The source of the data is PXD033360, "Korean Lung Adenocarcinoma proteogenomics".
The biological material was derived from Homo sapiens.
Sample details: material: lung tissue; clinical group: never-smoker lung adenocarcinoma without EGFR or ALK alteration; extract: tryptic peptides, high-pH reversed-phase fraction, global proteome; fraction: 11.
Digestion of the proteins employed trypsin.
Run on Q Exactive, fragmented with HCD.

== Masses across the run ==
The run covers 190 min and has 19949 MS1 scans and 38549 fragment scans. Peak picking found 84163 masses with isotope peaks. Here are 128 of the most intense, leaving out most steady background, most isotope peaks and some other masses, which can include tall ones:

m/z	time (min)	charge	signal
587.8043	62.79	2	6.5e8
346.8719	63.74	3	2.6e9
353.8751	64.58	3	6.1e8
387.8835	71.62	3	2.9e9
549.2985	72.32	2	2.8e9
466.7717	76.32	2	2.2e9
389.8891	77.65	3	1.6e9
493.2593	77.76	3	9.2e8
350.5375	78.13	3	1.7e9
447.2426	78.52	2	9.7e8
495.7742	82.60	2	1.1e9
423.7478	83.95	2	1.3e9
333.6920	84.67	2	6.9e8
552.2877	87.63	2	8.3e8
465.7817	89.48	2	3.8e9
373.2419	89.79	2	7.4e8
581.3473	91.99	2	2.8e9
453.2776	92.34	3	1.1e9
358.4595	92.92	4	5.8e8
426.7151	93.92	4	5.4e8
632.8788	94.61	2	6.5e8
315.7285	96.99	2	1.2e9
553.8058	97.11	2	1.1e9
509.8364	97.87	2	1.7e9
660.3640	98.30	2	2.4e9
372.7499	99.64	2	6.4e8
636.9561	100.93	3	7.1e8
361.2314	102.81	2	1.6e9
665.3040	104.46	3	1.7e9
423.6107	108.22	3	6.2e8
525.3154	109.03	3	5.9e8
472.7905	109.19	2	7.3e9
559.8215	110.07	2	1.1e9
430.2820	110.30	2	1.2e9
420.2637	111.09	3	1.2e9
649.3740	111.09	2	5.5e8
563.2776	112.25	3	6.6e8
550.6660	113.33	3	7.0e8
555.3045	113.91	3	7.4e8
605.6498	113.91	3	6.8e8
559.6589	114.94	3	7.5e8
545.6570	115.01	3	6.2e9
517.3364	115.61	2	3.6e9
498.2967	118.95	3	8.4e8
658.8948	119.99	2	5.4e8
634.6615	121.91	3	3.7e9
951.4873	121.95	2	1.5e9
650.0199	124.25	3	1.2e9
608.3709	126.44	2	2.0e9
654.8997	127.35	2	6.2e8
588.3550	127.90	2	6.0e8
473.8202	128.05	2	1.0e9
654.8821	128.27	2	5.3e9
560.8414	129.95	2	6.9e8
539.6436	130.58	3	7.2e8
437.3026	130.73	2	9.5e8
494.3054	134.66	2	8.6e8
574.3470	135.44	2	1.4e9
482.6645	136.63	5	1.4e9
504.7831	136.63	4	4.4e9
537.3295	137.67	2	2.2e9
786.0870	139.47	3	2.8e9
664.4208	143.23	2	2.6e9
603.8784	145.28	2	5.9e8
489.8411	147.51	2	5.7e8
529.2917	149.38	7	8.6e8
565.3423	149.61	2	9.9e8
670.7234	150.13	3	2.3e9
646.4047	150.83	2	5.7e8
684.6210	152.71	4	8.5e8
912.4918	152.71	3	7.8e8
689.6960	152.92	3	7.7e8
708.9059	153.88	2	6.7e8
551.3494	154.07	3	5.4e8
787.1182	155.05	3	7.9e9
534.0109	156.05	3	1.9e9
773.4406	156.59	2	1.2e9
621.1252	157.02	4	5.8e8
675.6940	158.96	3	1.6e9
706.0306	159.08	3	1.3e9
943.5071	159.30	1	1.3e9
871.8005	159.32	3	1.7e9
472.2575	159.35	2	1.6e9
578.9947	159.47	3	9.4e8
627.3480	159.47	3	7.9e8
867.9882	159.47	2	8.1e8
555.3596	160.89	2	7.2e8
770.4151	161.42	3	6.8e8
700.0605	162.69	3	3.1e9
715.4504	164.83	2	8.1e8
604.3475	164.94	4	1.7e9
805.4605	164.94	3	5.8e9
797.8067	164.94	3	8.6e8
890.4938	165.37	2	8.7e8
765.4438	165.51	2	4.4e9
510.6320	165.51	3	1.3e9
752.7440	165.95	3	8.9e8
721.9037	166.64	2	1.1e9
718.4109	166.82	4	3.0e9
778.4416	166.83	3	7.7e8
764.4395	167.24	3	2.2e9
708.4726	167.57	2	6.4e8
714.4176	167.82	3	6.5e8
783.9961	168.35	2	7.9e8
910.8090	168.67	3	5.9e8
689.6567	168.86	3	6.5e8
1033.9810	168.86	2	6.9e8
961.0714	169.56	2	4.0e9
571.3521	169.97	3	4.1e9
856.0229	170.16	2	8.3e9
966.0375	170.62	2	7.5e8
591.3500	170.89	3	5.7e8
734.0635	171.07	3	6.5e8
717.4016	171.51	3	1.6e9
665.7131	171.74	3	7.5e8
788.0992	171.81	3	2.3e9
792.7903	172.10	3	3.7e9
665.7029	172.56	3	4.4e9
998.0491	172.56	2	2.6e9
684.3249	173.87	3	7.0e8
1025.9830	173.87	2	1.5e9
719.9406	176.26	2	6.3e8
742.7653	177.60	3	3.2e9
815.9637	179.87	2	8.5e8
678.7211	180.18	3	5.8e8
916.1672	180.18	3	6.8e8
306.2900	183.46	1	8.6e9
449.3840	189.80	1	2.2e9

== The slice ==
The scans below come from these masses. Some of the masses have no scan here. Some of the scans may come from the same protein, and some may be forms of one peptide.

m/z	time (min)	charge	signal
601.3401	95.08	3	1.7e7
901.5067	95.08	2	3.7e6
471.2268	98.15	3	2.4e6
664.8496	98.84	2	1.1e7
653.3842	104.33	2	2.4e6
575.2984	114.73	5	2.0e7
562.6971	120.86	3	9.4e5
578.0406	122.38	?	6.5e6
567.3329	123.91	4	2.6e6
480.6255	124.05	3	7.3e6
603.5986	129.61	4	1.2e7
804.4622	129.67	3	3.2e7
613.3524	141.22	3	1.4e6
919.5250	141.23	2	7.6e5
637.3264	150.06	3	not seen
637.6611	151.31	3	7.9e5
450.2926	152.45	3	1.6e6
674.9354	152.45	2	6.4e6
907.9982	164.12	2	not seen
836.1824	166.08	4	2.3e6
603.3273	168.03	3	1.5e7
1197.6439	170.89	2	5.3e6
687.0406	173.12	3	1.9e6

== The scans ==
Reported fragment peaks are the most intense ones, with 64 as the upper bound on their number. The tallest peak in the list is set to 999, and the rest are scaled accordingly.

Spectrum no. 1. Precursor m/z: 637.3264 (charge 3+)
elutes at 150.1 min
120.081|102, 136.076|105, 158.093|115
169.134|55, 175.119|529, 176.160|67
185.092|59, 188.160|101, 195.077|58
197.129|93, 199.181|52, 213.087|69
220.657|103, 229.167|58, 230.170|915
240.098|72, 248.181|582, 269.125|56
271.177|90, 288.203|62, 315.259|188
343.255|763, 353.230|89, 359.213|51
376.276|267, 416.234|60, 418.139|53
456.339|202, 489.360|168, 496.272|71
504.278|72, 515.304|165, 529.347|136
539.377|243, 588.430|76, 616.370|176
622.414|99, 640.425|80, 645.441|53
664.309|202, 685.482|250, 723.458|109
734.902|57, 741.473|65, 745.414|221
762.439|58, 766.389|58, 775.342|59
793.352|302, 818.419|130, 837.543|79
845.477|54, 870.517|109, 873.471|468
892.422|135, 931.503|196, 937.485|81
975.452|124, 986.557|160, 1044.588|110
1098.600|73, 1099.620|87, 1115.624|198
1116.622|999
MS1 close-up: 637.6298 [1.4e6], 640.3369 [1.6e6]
Best hit: [+229.1629]-LPVTTEM[+15.9949]VEC[+57.0215]SLER isolated at M+1 (0.98)
From: Polyunsaturated fatty acid 5-lipoxygenase (ALOX5, P09917)
Peaks accounted for: 158.093 y1-NH3, 175.119 y1, 230.170 cleaved tag, 315.259 a1, 343.255 b1, 504.278 y4, 539.377 b3, 622.414 b4-H2O, 640.425 b4, 664.309 y5, 723.458 b5-H2O, 741.473 b5, 775.342 y6-H2O, 793.352 y6, 870.517 b6, 892.422 y7, 1098.600 b8-H2O, 1116.622 b8

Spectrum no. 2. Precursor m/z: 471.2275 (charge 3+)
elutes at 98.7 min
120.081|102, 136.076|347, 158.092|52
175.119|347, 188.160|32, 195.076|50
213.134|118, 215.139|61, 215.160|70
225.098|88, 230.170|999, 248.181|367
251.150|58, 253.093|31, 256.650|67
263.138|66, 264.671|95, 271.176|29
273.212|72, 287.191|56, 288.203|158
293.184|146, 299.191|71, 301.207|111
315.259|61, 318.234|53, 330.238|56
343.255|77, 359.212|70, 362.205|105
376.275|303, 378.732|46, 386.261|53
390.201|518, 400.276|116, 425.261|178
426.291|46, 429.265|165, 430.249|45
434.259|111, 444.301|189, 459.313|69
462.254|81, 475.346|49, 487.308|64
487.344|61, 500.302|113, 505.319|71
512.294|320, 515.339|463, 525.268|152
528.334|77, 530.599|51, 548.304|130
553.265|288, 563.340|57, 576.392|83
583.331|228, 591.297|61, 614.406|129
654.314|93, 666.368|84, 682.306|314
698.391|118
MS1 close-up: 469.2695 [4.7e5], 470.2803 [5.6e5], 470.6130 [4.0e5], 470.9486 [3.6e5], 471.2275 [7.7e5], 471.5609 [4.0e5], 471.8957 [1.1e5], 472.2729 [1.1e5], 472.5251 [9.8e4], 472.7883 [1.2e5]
Best hit: [+229.1629]-C[+57.0215]YEM[+15.9949]ASHLR (0.99)
From: Profilin-1 (PFN1, P07737)
Peaks accounted for: 136.076 Imm-Y, 158.092 y1-NH3, 175.119 y1, 213.134 y3(2+), 230.170 cleaved tag, 256.650 y4(2+), 271.176 y2-NH3, 288.203 y2, 362.205 a1, 390.201 b1, 425.261 y3, 512.294 y4, 525.268 a2, 553.265 b2, 583.331 y5, 654.314 a3, 666.368 y6-CH4SO, 682.306 b3

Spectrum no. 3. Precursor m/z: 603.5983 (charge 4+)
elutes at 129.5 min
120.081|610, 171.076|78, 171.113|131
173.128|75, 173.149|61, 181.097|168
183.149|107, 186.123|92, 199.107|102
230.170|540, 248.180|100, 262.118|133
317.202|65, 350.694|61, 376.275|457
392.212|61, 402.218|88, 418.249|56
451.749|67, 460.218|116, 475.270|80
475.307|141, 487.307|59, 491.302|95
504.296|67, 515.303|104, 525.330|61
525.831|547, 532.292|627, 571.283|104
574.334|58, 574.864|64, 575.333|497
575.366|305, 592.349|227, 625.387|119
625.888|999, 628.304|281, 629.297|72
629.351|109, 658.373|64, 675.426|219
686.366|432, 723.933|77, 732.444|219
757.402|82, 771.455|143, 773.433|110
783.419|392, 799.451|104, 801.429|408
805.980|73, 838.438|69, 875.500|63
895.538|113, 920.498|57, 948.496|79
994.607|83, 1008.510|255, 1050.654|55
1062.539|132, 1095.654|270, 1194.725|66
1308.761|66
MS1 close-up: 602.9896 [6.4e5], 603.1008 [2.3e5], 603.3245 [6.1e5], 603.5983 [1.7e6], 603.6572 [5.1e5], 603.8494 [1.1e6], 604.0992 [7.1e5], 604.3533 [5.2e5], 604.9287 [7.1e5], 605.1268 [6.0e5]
Best hit: [+229.1629]-STGGAPTFNVTVTK[+229.1629]TDK[+229.1629] (0.98)
From: Profilin-1 (PFN1, P07737)
Peaks accounted for: 120.081 Imm-F, 171.113 internal-PT-CO, 181.097 internal-PT-H2O, 199.107 internal-PT, 230.170 cleaved tag, 262.118 internal-FN, 317.202 b1, 376.275 y1, 418.249 b2, 460.218 internal-PTFN, 475.270 b3, 475.307 y4(2+), 491.302 y2, 504.296 a4, 525.831 y5(2+), 532.292 b4, 574.334 y3-H2O, 575.366 y6(2+), 592.349 y3, 625.888 y7(2+), 675.426 y8(2+), 723.933 y9-NH3(2+), 732.444 y9(2+), 773.433 a7, 783.419 b7-H2O, 801.429 b7, 805.980 y10(2+), 920.498 a8, 948.496 b8, 1050.654 y5, 1062.539 b9

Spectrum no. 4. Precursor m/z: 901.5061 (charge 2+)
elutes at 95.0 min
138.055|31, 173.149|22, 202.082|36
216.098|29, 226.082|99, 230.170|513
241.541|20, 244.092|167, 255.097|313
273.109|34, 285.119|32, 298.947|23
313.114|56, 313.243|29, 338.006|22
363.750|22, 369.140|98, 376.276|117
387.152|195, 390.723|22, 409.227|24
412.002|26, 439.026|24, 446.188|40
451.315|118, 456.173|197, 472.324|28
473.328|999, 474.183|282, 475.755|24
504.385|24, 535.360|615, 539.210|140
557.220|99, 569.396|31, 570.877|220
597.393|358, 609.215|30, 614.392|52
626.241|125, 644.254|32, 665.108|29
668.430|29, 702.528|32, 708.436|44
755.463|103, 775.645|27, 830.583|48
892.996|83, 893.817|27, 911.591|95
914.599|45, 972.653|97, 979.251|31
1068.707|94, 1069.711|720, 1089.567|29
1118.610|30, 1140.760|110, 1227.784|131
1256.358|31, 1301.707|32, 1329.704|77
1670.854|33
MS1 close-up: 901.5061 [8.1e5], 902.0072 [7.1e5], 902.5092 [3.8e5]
Best hit: [+42.0106]-TENSTSAPAAK[+229.1629]PK[+229.1629] (0.99)
From: Histone H1.0 (H1-0, P07305)
Peaks accounted for: 202.082 internal-NS, 216.098 internal-EN-CO, 226.082 internal-EN-H2O, 230.170 cleaved tag, 244.092 internal-EN, 255.097 b2-H2O, 273.109 b2, 369.140 b3-H2O, 376.276 y1, 387.152 b3, 446.188 a4, 456.173 b4-H2O, 473.328 y2, 474.183 b4, 535.360 y6(2+), 557.220 b5-H2O, 570.877 y7(2+), 597.393 internal-PAAK[+229.1629], 614.392 y8(2+), 644.254 b6-H2O, 708.436 y10(2+), 830.583 y3, 892.996 prec-NH3(2+), 972.653 y5, 1069.711 y6, 1140.760 y7, 1227.784 y8

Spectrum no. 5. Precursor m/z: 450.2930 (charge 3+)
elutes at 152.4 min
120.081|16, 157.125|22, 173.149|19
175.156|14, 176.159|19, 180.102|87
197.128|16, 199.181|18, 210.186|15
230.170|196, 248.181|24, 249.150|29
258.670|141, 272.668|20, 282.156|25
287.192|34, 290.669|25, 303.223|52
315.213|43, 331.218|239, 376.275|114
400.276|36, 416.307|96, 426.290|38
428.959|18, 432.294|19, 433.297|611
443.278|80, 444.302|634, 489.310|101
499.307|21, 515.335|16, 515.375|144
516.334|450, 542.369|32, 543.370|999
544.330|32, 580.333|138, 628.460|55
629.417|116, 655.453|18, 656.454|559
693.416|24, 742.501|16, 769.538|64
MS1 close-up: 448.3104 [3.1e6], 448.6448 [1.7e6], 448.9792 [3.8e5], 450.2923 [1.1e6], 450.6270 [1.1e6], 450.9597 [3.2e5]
Best hit: [+229.1629]-TLVLLM[+15.9949]GK[+229.1629] (0.99)
From: Profilin-1 (PFN1, P07737)
Peaks accounted for: 230.170 cleaved tag, 258.670 y3-CH4SO(2+), 282.156 y3-NH3(2+), 290.669 y3(2+), 303.223 a1, 331.218 b1, 376.275 y1, 416.307 a2, 426.290 b2-H2O, 428.959 prec-CH4SO(3+), 433.297 y2, 444.302 b2, 515.375 a3, 516.334 y3-CH4SO, 543.370 b3, 580.333 y3, 628.460 a4, 629.417 y4-CH4SO, 656.454 b4, 693.416 y4, 742.501 y5-CH4SO, 769.538 b5

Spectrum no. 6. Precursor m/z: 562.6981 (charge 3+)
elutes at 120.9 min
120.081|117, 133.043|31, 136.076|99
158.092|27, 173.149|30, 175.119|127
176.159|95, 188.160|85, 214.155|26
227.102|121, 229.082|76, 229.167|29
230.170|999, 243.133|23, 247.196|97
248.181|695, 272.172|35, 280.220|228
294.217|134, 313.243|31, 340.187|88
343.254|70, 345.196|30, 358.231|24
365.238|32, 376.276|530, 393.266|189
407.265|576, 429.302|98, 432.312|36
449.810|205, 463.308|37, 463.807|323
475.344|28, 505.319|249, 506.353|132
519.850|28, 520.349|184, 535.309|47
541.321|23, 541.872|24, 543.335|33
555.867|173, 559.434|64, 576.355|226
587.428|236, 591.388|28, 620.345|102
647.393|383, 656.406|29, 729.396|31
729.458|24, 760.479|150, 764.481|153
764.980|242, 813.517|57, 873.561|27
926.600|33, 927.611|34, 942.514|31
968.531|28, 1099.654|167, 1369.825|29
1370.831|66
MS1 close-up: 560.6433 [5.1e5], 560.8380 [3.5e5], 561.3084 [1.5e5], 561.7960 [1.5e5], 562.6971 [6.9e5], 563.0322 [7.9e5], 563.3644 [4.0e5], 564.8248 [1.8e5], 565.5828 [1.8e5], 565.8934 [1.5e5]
Best hit: [+229.1629]-K[+229.1629]PELIAAEK[+229.1629] (0.99)
From: CD2-associated protein (CD2AP, Q9Y5K6)
Peaks accounted for: 227.102 internal-PE, 230.170 cleaved tag, 243.133 internal-EL, 294.217 b1(2+), 340.187 internal-PEL, 376.276 y1, 407.265 b3(2+), 463.807 b4(2+), 505.319 y2, 520.349 b5(2+), 541.321 y8-H2O(2+), 555.867 b6(2+), 559.434 a1, 576.355 y3, 587.428 b1, 591.388 b7(2+), 647.393 y4, 760.479 y5, 813.517 b3, 873.561 y6, 926.600 b4, 927.611 b4 isotope, 1099.654 y8

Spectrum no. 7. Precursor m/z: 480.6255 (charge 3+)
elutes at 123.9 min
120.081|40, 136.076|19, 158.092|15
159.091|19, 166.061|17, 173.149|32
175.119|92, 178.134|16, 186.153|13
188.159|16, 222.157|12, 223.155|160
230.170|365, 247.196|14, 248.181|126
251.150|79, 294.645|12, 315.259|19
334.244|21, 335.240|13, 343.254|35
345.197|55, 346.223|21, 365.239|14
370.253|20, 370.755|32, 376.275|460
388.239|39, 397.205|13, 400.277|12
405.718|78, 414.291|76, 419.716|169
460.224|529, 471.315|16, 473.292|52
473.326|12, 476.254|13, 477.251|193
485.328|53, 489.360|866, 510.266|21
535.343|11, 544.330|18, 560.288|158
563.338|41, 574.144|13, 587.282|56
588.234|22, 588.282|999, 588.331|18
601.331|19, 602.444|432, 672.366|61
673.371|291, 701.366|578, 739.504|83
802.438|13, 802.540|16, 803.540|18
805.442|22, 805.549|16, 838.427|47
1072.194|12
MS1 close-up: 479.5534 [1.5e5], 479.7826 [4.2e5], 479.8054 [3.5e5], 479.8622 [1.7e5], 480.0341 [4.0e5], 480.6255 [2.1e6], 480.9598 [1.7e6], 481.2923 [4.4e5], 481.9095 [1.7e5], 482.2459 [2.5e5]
Best hit: [+229.1629]-DDQIHILK[+229.1629] (0.99)
From: Polyunsaturated fatty acid 5-lipoxygenase (ALOX5, P09917)
Peaks accounted for: 223.155 internal-IH-CO, 230.170 cleaved tag, 251.150 internal-IH, 345.197 b1, 370.253 y4(2+), 376.275 y1, 419.716 b5(2+), 460.224 b2, 476.254 b6(2+), 489.360 y2, 560.288 a3, 588.282 b3, 602.444 y3, 673.371 a4, 701.366 b4, 739.504 y4, 838.427 b5

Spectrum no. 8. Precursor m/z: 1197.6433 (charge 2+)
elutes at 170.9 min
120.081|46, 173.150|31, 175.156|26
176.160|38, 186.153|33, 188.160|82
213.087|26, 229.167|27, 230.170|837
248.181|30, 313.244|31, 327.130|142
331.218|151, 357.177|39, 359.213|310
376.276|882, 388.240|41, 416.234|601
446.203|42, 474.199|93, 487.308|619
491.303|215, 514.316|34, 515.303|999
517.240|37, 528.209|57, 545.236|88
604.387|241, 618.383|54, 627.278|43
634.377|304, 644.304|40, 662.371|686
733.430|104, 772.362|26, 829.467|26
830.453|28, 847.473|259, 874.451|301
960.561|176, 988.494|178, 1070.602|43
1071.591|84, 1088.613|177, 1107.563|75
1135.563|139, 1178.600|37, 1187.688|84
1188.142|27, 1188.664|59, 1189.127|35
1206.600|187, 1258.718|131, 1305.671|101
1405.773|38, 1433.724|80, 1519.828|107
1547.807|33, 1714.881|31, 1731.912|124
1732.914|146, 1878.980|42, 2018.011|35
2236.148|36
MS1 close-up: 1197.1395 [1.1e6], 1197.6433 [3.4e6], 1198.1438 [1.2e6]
Best hit: [+229.1629]-EGVFPDNFAVQINELDK[+229.1629] isolated at M+1 (0.99)
From: CD2-associated protein (CD2AP, Q9Y5K6)
Peaks accounted for: 120.081 Imm-F, 213.087 internal-PD, 230.170 cleaved tag, 327.130 internal-PDN, 331.218 a1, 357.177 internal-INE, 359.213 b1, 376.276 y1, 388.240 a2, 416.234 b2, 474.199 internal-FPDN, 487.308 a3, 491.303 y2, 515.303 b3, 545.236 internal-PDNFA, 604.387 y3, 634.377 a4, 644.304 internal-PDNFAV, 662.371 b4, 733.430 y4, 829.467 y5-H2O, 830.453 y5-NH3, 847.473 y5, 874.451 b6, 960.561 y6, 988.494 b7, 1070.602 y7-H2O, 1071.591 y7-NH3, 1088.613 y7, 1107.563 a8, 1135.563 b8, 1178.600 a9, 1187.688 y8, 1188.142 prec-H2O(2+), 1206.600 b9, 1258.718 y9, 1305.671 b10, 1433.724 b11, 1519.828 y11, 1714.881 y13-NH3, 1731.912 y13, 1732.914 y13 isotope, 1878.980 y14, 2018.011 b16

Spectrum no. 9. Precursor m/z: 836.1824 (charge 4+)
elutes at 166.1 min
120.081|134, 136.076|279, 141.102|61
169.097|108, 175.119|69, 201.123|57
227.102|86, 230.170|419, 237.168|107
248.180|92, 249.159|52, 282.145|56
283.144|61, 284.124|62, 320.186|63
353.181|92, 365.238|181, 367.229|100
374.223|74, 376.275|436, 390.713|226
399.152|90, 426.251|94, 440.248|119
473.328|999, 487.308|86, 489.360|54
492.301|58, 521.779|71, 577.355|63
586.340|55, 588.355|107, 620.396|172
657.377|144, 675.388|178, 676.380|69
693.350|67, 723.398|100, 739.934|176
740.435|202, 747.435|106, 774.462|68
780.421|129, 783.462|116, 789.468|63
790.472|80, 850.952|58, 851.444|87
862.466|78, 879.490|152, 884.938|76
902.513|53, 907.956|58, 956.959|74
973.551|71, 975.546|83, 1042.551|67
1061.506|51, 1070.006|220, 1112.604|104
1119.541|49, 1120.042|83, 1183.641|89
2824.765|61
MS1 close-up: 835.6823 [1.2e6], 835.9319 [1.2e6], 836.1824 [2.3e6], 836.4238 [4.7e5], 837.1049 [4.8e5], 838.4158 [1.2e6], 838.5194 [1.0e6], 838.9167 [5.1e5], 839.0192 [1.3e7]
Best hit: [+229.1629]-HLGADGVYLDDLTDM[+15.9949]DPEVAALYFPK[+229.1629] isolated at M+2 (0.75); [+229.1629]-HLGADGVYLDDLTDMDP[+15.9949]EVAALYFPK[+229.1629] isolated at M+2 (0.10)
From: Phosphatidate phosphatase LPIN1 (LPIN1, Q14693)
Peaks accounted for (first sequence): 120.081 Imm-F, 136.076 Imm-Y, 227.102 internal-PE, 230.170 cleaved tag, 237.168 y2(2+), 367.229 b1, 376.275 y1, 390.713 b6(2+), 440.248 b7(2+), 473.328 y2, 521.779 b8(2+), 620.396 y3, 693.350 b11(2+), 723.398 b5, 780.421 b6, 783.462 y4, 879.490 b7, 1042.551 b8

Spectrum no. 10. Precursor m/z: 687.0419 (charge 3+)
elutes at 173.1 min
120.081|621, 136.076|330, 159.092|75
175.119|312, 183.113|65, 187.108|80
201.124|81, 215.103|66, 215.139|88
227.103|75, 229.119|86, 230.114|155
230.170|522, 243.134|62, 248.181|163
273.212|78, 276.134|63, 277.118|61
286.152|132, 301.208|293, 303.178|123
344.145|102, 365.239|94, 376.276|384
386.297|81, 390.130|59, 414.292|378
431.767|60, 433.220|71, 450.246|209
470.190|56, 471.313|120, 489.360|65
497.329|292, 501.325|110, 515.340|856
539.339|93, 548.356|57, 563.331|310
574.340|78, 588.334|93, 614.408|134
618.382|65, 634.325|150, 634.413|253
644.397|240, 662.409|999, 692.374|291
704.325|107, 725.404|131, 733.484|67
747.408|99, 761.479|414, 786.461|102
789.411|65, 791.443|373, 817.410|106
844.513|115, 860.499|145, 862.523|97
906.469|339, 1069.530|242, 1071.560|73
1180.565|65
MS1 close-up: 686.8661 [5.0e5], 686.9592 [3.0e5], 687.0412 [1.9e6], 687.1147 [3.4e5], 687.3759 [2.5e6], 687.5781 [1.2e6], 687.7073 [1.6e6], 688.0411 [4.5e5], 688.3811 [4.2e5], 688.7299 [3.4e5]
Best hit: [+229.1629]-AITFVTQYDVELFQR (0.99)
From: Probable ATP-dependent RNA helicase DDX47 (DDX47, Q9H0S4)
Peaks accounted for: 120.081 Imm-F, 136.076 Imm-Y, 175.119 y1, 183.113 internal-VT-H2O, 187.108 internal-DV-CO, 201.124 internal-VT, 215.103 internal-DV, 215.139 internal-IT, 229.119 internal-VE, 230.114 internal-TQ, 230.170 cleaved tag, 243.134 internal-EL, 273.212 a1, 276.134 internal-FQ, 286.152 y2-NH3, 301.208 b1, 303.178 y2, 344.145 internal-DVE, 386.297 a2, 414.292 b2, 433.220 y3-NH3, 450.246 y3, 497.329 b3-H2O, 515.340 b3, 563.331 y4, 634.413 a4, 644.397 b4-H2O, 662.409 b4, 692.374 y5, 733.484 a5, 761.479 b5, 791.443 y6, 844.513 b6-H2O, 862.523 b6, 906.469 y7, 1069.530 y8, 1180.565 y9-NH3

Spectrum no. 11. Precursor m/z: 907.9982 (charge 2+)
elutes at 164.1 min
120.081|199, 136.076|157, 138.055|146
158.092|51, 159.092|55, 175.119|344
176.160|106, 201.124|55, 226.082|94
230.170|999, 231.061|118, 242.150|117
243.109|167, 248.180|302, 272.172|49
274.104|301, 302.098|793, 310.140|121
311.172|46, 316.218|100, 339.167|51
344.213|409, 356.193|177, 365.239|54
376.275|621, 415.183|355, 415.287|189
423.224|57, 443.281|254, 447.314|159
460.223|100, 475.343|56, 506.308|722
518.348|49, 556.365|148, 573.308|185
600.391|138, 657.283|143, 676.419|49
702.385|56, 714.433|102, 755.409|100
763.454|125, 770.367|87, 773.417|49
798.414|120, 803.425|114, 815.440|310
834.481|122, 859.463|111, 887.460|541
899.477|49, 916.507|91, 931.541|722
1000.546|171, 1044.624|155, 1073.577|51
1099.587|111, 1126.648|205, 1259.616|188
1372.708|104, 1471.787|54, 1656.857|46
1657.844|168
Best hit: [+229.1629]-NVLC[+57.0215]GNIPPDLFAR (0.90)
From: Transcription elongation factor A protein 1 (TCEA1, P23193)
Peaks accounted for: 120.081 Imm-F, 158.092 y1-NH3, 175.119 y1, 230.170 cleaved tag, 310.140 internal-PPD, 316.218 a1, 344.213 b1, 415.287 a2, 423.224 internal-IPPD, 443.281 b2, 506.308 y4, 556.365 b3, 755.409 b5-H2O, 773.417 b5, 798.414 y7-NH3, 815.440 y7, 859.463 a6, 887.460 b6, 899.477 prec-NH3(2+), 1000.546 b7, 1099.587 y10, 1259.616 y11, 1372.708 y12

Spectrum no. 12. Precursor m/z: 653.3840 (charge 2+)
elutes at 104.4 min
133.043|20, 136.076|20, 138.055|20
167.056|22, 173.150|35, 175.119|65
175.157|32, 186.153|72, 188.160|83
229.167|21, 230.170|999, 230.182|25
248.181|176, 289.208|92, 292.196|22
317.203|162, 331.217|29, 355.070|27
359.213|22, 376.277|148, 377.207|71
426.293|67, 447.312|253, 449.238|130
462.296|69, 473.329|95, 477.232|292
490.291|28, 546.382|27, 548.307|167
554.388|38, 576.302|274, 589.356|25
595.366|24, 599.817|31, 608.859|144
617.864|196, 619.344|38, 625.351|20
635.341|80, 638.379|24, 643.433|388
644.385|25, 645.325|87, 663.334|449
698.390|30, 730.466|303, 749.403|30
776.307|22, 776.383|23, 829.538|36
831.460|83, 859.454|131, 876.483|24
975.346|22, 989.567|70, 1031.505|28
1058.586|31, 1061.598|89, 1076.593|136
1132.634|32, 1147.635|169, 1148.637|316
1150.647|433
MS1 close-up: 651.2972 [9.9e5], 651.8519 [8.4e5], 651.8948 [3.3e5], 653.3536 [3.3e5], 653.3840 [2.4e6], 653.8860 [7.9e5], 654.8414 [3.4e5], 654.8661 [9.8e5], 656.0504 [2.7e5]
Best hit: [+229.1629]-SC[+57.0215]VSPVK[+229.1629]A (0.99)
From: Antileukoproteinase (SLPI, P03973)
Peaks accounted for: 133.043 Imm-C(cam), 230.170 cleaved tag, 289.208 a1, 317.203 b1, 447.312 y2, 449.238 a2, 477.232 b2, 546.382 y3, 548.307 a3, 554.388 internal-PVK[+229.1629], 576.302 b3, 608.859 b7(2+), 635.341 a4, 643.433 y4, 645.325 b4-H2O, 663.334 b4, 730.466 y5, 829.538 y6, 831.460 a6, 859.454 b6, 989.567 y7

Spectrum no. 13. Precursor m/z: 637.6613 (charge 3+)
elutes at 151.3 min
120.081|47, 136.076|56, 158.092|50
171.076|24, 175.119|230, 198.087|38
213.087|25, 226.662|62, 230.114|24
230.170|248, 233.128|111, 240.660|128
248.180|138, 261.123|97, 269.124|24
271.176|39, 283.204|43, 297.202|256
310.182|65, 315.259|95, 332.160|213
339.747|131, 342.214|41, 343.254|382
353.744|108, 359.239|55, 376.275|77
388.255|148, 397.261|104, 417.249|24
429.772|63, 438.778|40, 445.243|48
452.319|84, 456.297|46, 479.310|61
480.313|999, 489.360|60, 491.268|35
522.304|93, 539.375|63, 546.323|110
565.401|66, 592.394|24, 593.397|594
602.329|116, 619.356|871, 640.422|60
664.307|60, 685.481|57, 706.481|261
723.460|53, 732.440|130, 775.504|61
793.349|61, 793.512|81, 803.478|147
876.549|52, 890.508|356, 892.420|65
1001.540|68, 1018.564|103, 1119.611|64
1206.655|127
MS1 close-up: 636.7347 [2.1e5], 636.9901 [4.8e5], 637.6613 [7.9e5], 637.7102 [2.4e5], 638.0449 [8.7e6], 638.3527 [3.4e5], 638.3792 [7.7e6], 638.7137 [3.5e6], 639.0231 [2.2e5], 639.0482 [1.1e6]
Best hit: [+229.1629]-LPVTTEM[+15.9949]VEC[+57.0215]SLER isolated at M+2 (0.90)
From: Polyunsaturated fatty acid 5-lipoxygenase (ALOX5, P09917)
Peaks accounted for: 158.092 y1-NH3, 175.119 y1, 230.170 cleaved tag, 315.259 a1, 343.254 b1, 417.249 y3, 539.375 b3, 640.422 b4, 664.307 y5, 723.460 b5-H2O, 793.349 y6, 892.420 y7

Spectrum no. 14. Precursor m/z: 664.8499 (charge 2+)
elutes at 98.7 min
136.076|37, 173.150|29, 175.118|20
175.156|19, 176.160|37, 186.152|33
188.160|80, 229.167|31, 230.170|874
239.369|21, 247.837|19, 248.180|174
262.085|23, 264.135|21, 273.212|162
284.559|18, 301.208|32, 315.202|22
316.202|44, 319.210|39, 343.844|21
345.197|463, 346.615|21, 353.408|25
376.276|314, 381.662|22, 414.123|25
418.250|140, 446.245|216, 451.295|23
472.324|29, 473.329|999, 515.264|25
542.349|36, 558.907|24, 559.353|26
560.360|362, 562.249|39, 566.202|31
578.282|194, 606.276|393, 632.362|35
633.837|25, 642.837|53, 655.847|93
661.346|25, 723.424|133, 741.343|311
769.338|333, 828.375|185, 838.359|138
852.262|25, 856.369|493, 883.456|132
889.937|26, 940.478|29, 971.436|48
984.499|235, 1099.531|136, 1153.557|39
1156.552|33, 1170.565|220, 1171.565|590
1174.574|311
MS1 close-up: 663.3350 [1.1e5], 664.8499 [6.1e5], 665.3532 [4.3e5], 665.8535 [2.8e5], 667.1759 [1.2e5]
Best hit: [+229.1629]-DTC[+57.0215]YSPK[+229.1629] (0.99)
From: CD2-associated protein (CD2AP, Q9Y5K6)
Peaks accounted for: 136.076 Imm-Y, 230.170 cleaved tag, 262.085 internal-TC[+57.0215], 345.197 b1, 376.276 y1, 418.250 a2, 446.245 b2, 473.329 y2, 542.349 y3-H2O, 560.360 y3, 578.282 a3, 606.276 b3, 655.847 prec-H2O(2+), 723.424 y4, 741.343 a4, 769.338 b4, 828.375 a5, 838.359 b5-H2O, 856.369 b5, 883.456 y5, 984.499 y6

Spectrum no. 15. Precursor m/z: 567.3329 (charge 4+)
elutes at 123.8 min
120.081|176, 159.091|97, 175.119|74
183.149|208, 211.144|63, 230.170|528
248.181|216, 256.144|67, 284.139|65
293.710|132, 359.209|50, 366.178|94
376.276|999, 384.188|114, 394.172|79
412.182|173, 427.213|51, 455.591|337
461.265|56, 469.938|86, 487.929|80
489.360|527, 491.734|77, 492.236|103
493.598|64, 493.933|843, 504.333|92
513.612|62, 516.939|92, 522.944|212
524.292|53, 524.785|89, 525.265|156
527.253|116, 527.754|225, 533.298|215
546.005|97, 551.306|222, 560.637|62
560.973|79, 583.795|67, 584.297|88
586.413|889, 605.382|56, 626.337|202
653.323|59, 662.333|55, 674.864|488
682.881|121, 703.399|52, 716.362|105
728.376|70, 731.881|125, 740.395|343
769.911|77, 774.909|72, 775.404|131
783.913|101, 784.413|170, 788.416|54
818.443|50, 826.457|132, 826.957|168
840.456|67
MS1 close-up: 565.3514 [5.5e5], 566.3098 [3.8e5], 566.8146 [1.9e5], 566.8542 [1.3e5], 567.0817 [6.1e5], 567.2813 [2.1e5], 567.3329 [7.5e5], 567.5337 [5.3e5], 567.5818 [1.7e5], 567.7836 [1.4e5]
Best hit: [+229.1629]-RETEFK[+229.1629]DDSLPIK[+229.1629] isolated at M+1 (0.98)
From: CD2-associated protein (CD2AP, Q9Y5K6)
Peaks accounted for: 120.081 Imm-F, 183.149 internal-LP-CO, 211.144 internal-LP, 230.170 cleaved tag, 293.710 y3(2+), 376.276 y1, 455.591 b7(3+), 489.360 y2, 493.933 b8(3+), 522.944 b9(3+), 560.637 b10(3+), 560.973 b10(3+) isotope, 586.413 y3, 682.881 b7(2+), 728.376 b4-NH3, 731.881 b8-NH3(2+), 740.395 b8(2+), 774.909 b9-H2O(2+), 775.404 b9-NH3(2+), 783.913 b9(2+), 784.413 b9(2+) isotope, 840.456 b10(2+)

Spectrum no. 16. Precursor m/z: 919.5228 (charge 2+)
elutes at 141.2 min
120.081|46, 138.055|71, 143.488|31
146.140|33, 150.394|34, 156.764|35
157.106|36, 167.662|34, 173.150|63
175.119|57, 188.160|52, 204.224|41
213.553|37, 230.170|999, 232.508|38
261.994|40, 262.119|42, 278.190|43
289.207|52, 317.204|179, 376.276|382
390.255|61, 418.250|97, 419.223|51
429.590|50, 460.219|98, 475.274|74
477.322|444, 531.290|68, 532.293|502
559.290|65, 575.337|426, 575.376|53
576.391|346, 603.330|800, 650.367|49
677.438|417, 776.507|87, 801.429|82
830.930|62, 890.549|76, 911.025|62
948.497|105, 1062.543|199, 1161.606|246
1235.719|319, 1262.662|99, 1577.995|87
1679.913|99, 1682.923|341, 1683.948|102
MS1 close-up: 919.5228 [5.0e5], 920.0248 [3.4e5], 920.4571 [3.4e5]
Against scan 3, the neutral mass is about 573.33 Da lighter. Recurring here: scan 3's b1, b2, b3, b4, b7, b8, b9 and y1. Moved by the same mass: that scan's y5 to 477.322 (y2 here).
Best hit: [+229.1629]-STGGAPTFNVTVTK[+229.1629] (0.99)
From: Profilin-1 (PFN1, P07737)
Peaks accounted for: 120.081 Imm-F, 230.170 cleaved tag, 262.119 internal-FN, 289.207 a1, 317.204 b1, 376.276 y1, 390.255 a2, 418.250 b2, 460.219 internal-PTFN, 475.274 b3, 477.322 y2, 532.293 b4, 559.290 internal-PTFNV, 575.337 a5, 576.391 y3, 603.330 b5, 677.438 y4, 776.507 y5, 801.429 b7, 890.549 y6, 948.497 b8, 1062.543 b9, 1161.606 b10, 1235.719 y9, 1262.662 b11

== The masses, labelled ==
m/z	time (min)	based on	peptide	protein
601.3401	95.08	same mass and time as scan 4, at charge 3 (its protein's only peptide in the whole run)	[+42.0106]-TENSTSAPAAK[+229.1629]PK[+229.1629]	H1-0 (rests on one peptide)
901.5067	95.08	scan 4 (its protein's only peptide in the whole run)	[+42.0106]-TENSTSAPAAK[+229.1629]PK[+229.1629]	H1-0 (rests on one peptide)
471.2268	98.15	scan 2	[+229.1629]-C[+57.0215]YEM[+15.9949]ASHLR	PFN1
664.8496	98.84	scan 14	[+229.1629]-DTC[+57.0215]YSPK[+229.1629]	CD2AP
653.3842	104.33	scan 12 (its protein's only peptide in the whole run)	[+229.1629]-SC[+57.0215]VSPVK[+229.1629]A	SLPI (rests on one peptide)
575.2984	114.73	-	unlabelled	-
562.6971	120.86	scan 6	[+229.1629]-K[+229.1629]PELIAAEK[+229.1629]	CD2AP
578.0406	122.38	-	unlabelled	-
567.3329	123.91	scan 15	[+229.1629]-RETEFK[+229.1629]DDSLPIK[+229.1629] isolated at M+1	CD2AP
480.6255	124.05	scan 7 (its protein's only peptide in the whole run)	[+229.1629]-DDQIHILK[+229.1629]	ALOX5 (rests on one peptide)
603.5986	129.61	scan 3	[+229.1629]-STGGAPTFNVTVTK[+229.1629]TDK[+229.1629]	PFN1
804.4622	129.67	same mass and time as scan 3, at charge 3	[+229.1629]-STGGAPTFNVTVTK[+229.1629]TDK[+229.1629]	PFN1
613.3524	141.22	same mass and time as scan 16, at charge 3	[+229.1629]-STGGAPTFNVTVTK[+229.1629]	PFN1
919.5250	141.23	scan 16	[+229.1629]-STGGAPTFNVTVTK[+229.1629]	PFN1
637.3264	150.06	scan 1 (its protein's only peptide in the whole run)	[+229.1629]-LPVTTEM[+15.9949]VEC[+57.0215]SLER isolated at M+1	ALOX5 (rests on one peptide)
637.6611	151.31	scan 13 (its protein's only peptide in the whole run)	[+229.1629]-LPVTTEM[+15.9949]VEC[+57.0215]SLER isolated at M+2	ALOX5 (rests on one peptide)
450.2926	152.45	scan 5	[+229.1629]-TLVLLM[+15.9949]GK[+229.1629]	PFN1
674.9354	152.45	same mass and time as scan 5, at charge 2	[+229.1629]-TLVLLM[+15.9949]GK[+229.1629]	PFN1
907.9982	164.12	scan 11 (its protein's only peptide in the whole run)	[+229.1629]-NVLC[+57.0215]GNIPPDLFAR	TCEA1 (rests on one peptide)
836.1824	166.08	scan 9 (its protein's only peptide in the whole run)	[+229.1629]-HLGADGVYLDDLTDM[+15.9949]DPEVAALYFPK[+229.1629] isolated at M+2 (site uncertain)	LPIN1 (rests on one peptide)
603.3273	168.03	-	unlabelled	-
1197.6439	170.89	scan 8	[+229.1629]-EGVFPDNFAVQINELDK[+229.1629] isolated at M+1	CD2AP
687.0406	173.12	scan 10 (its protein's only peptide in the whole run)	[+229.1629]-AITFVTQYDVELFQR	DDX47 (rests on one peptide)

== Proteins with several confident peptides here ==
- Scans 1, 7 and 13: 2 peptides of Polyunsaturated fatty acid 5-lipoxygenase (ALOX5, P09917). These scans cover residues 122-129 and 256-269 of its 674 residues.
- Scans 2, 3, 5 and 16: 4 peptides of Profilin-1 (PFN1, P07737). These scans cover residues 92-116 and 128-136 of its 140 residues.
- Scans 6, 8, 14 and 15: 4 peptides of CD2-associated protein (CD2AP, Q9Y5K6). These scans cover residues 59-71, 317-333, 351-359 and 538-544 of its 639 residues.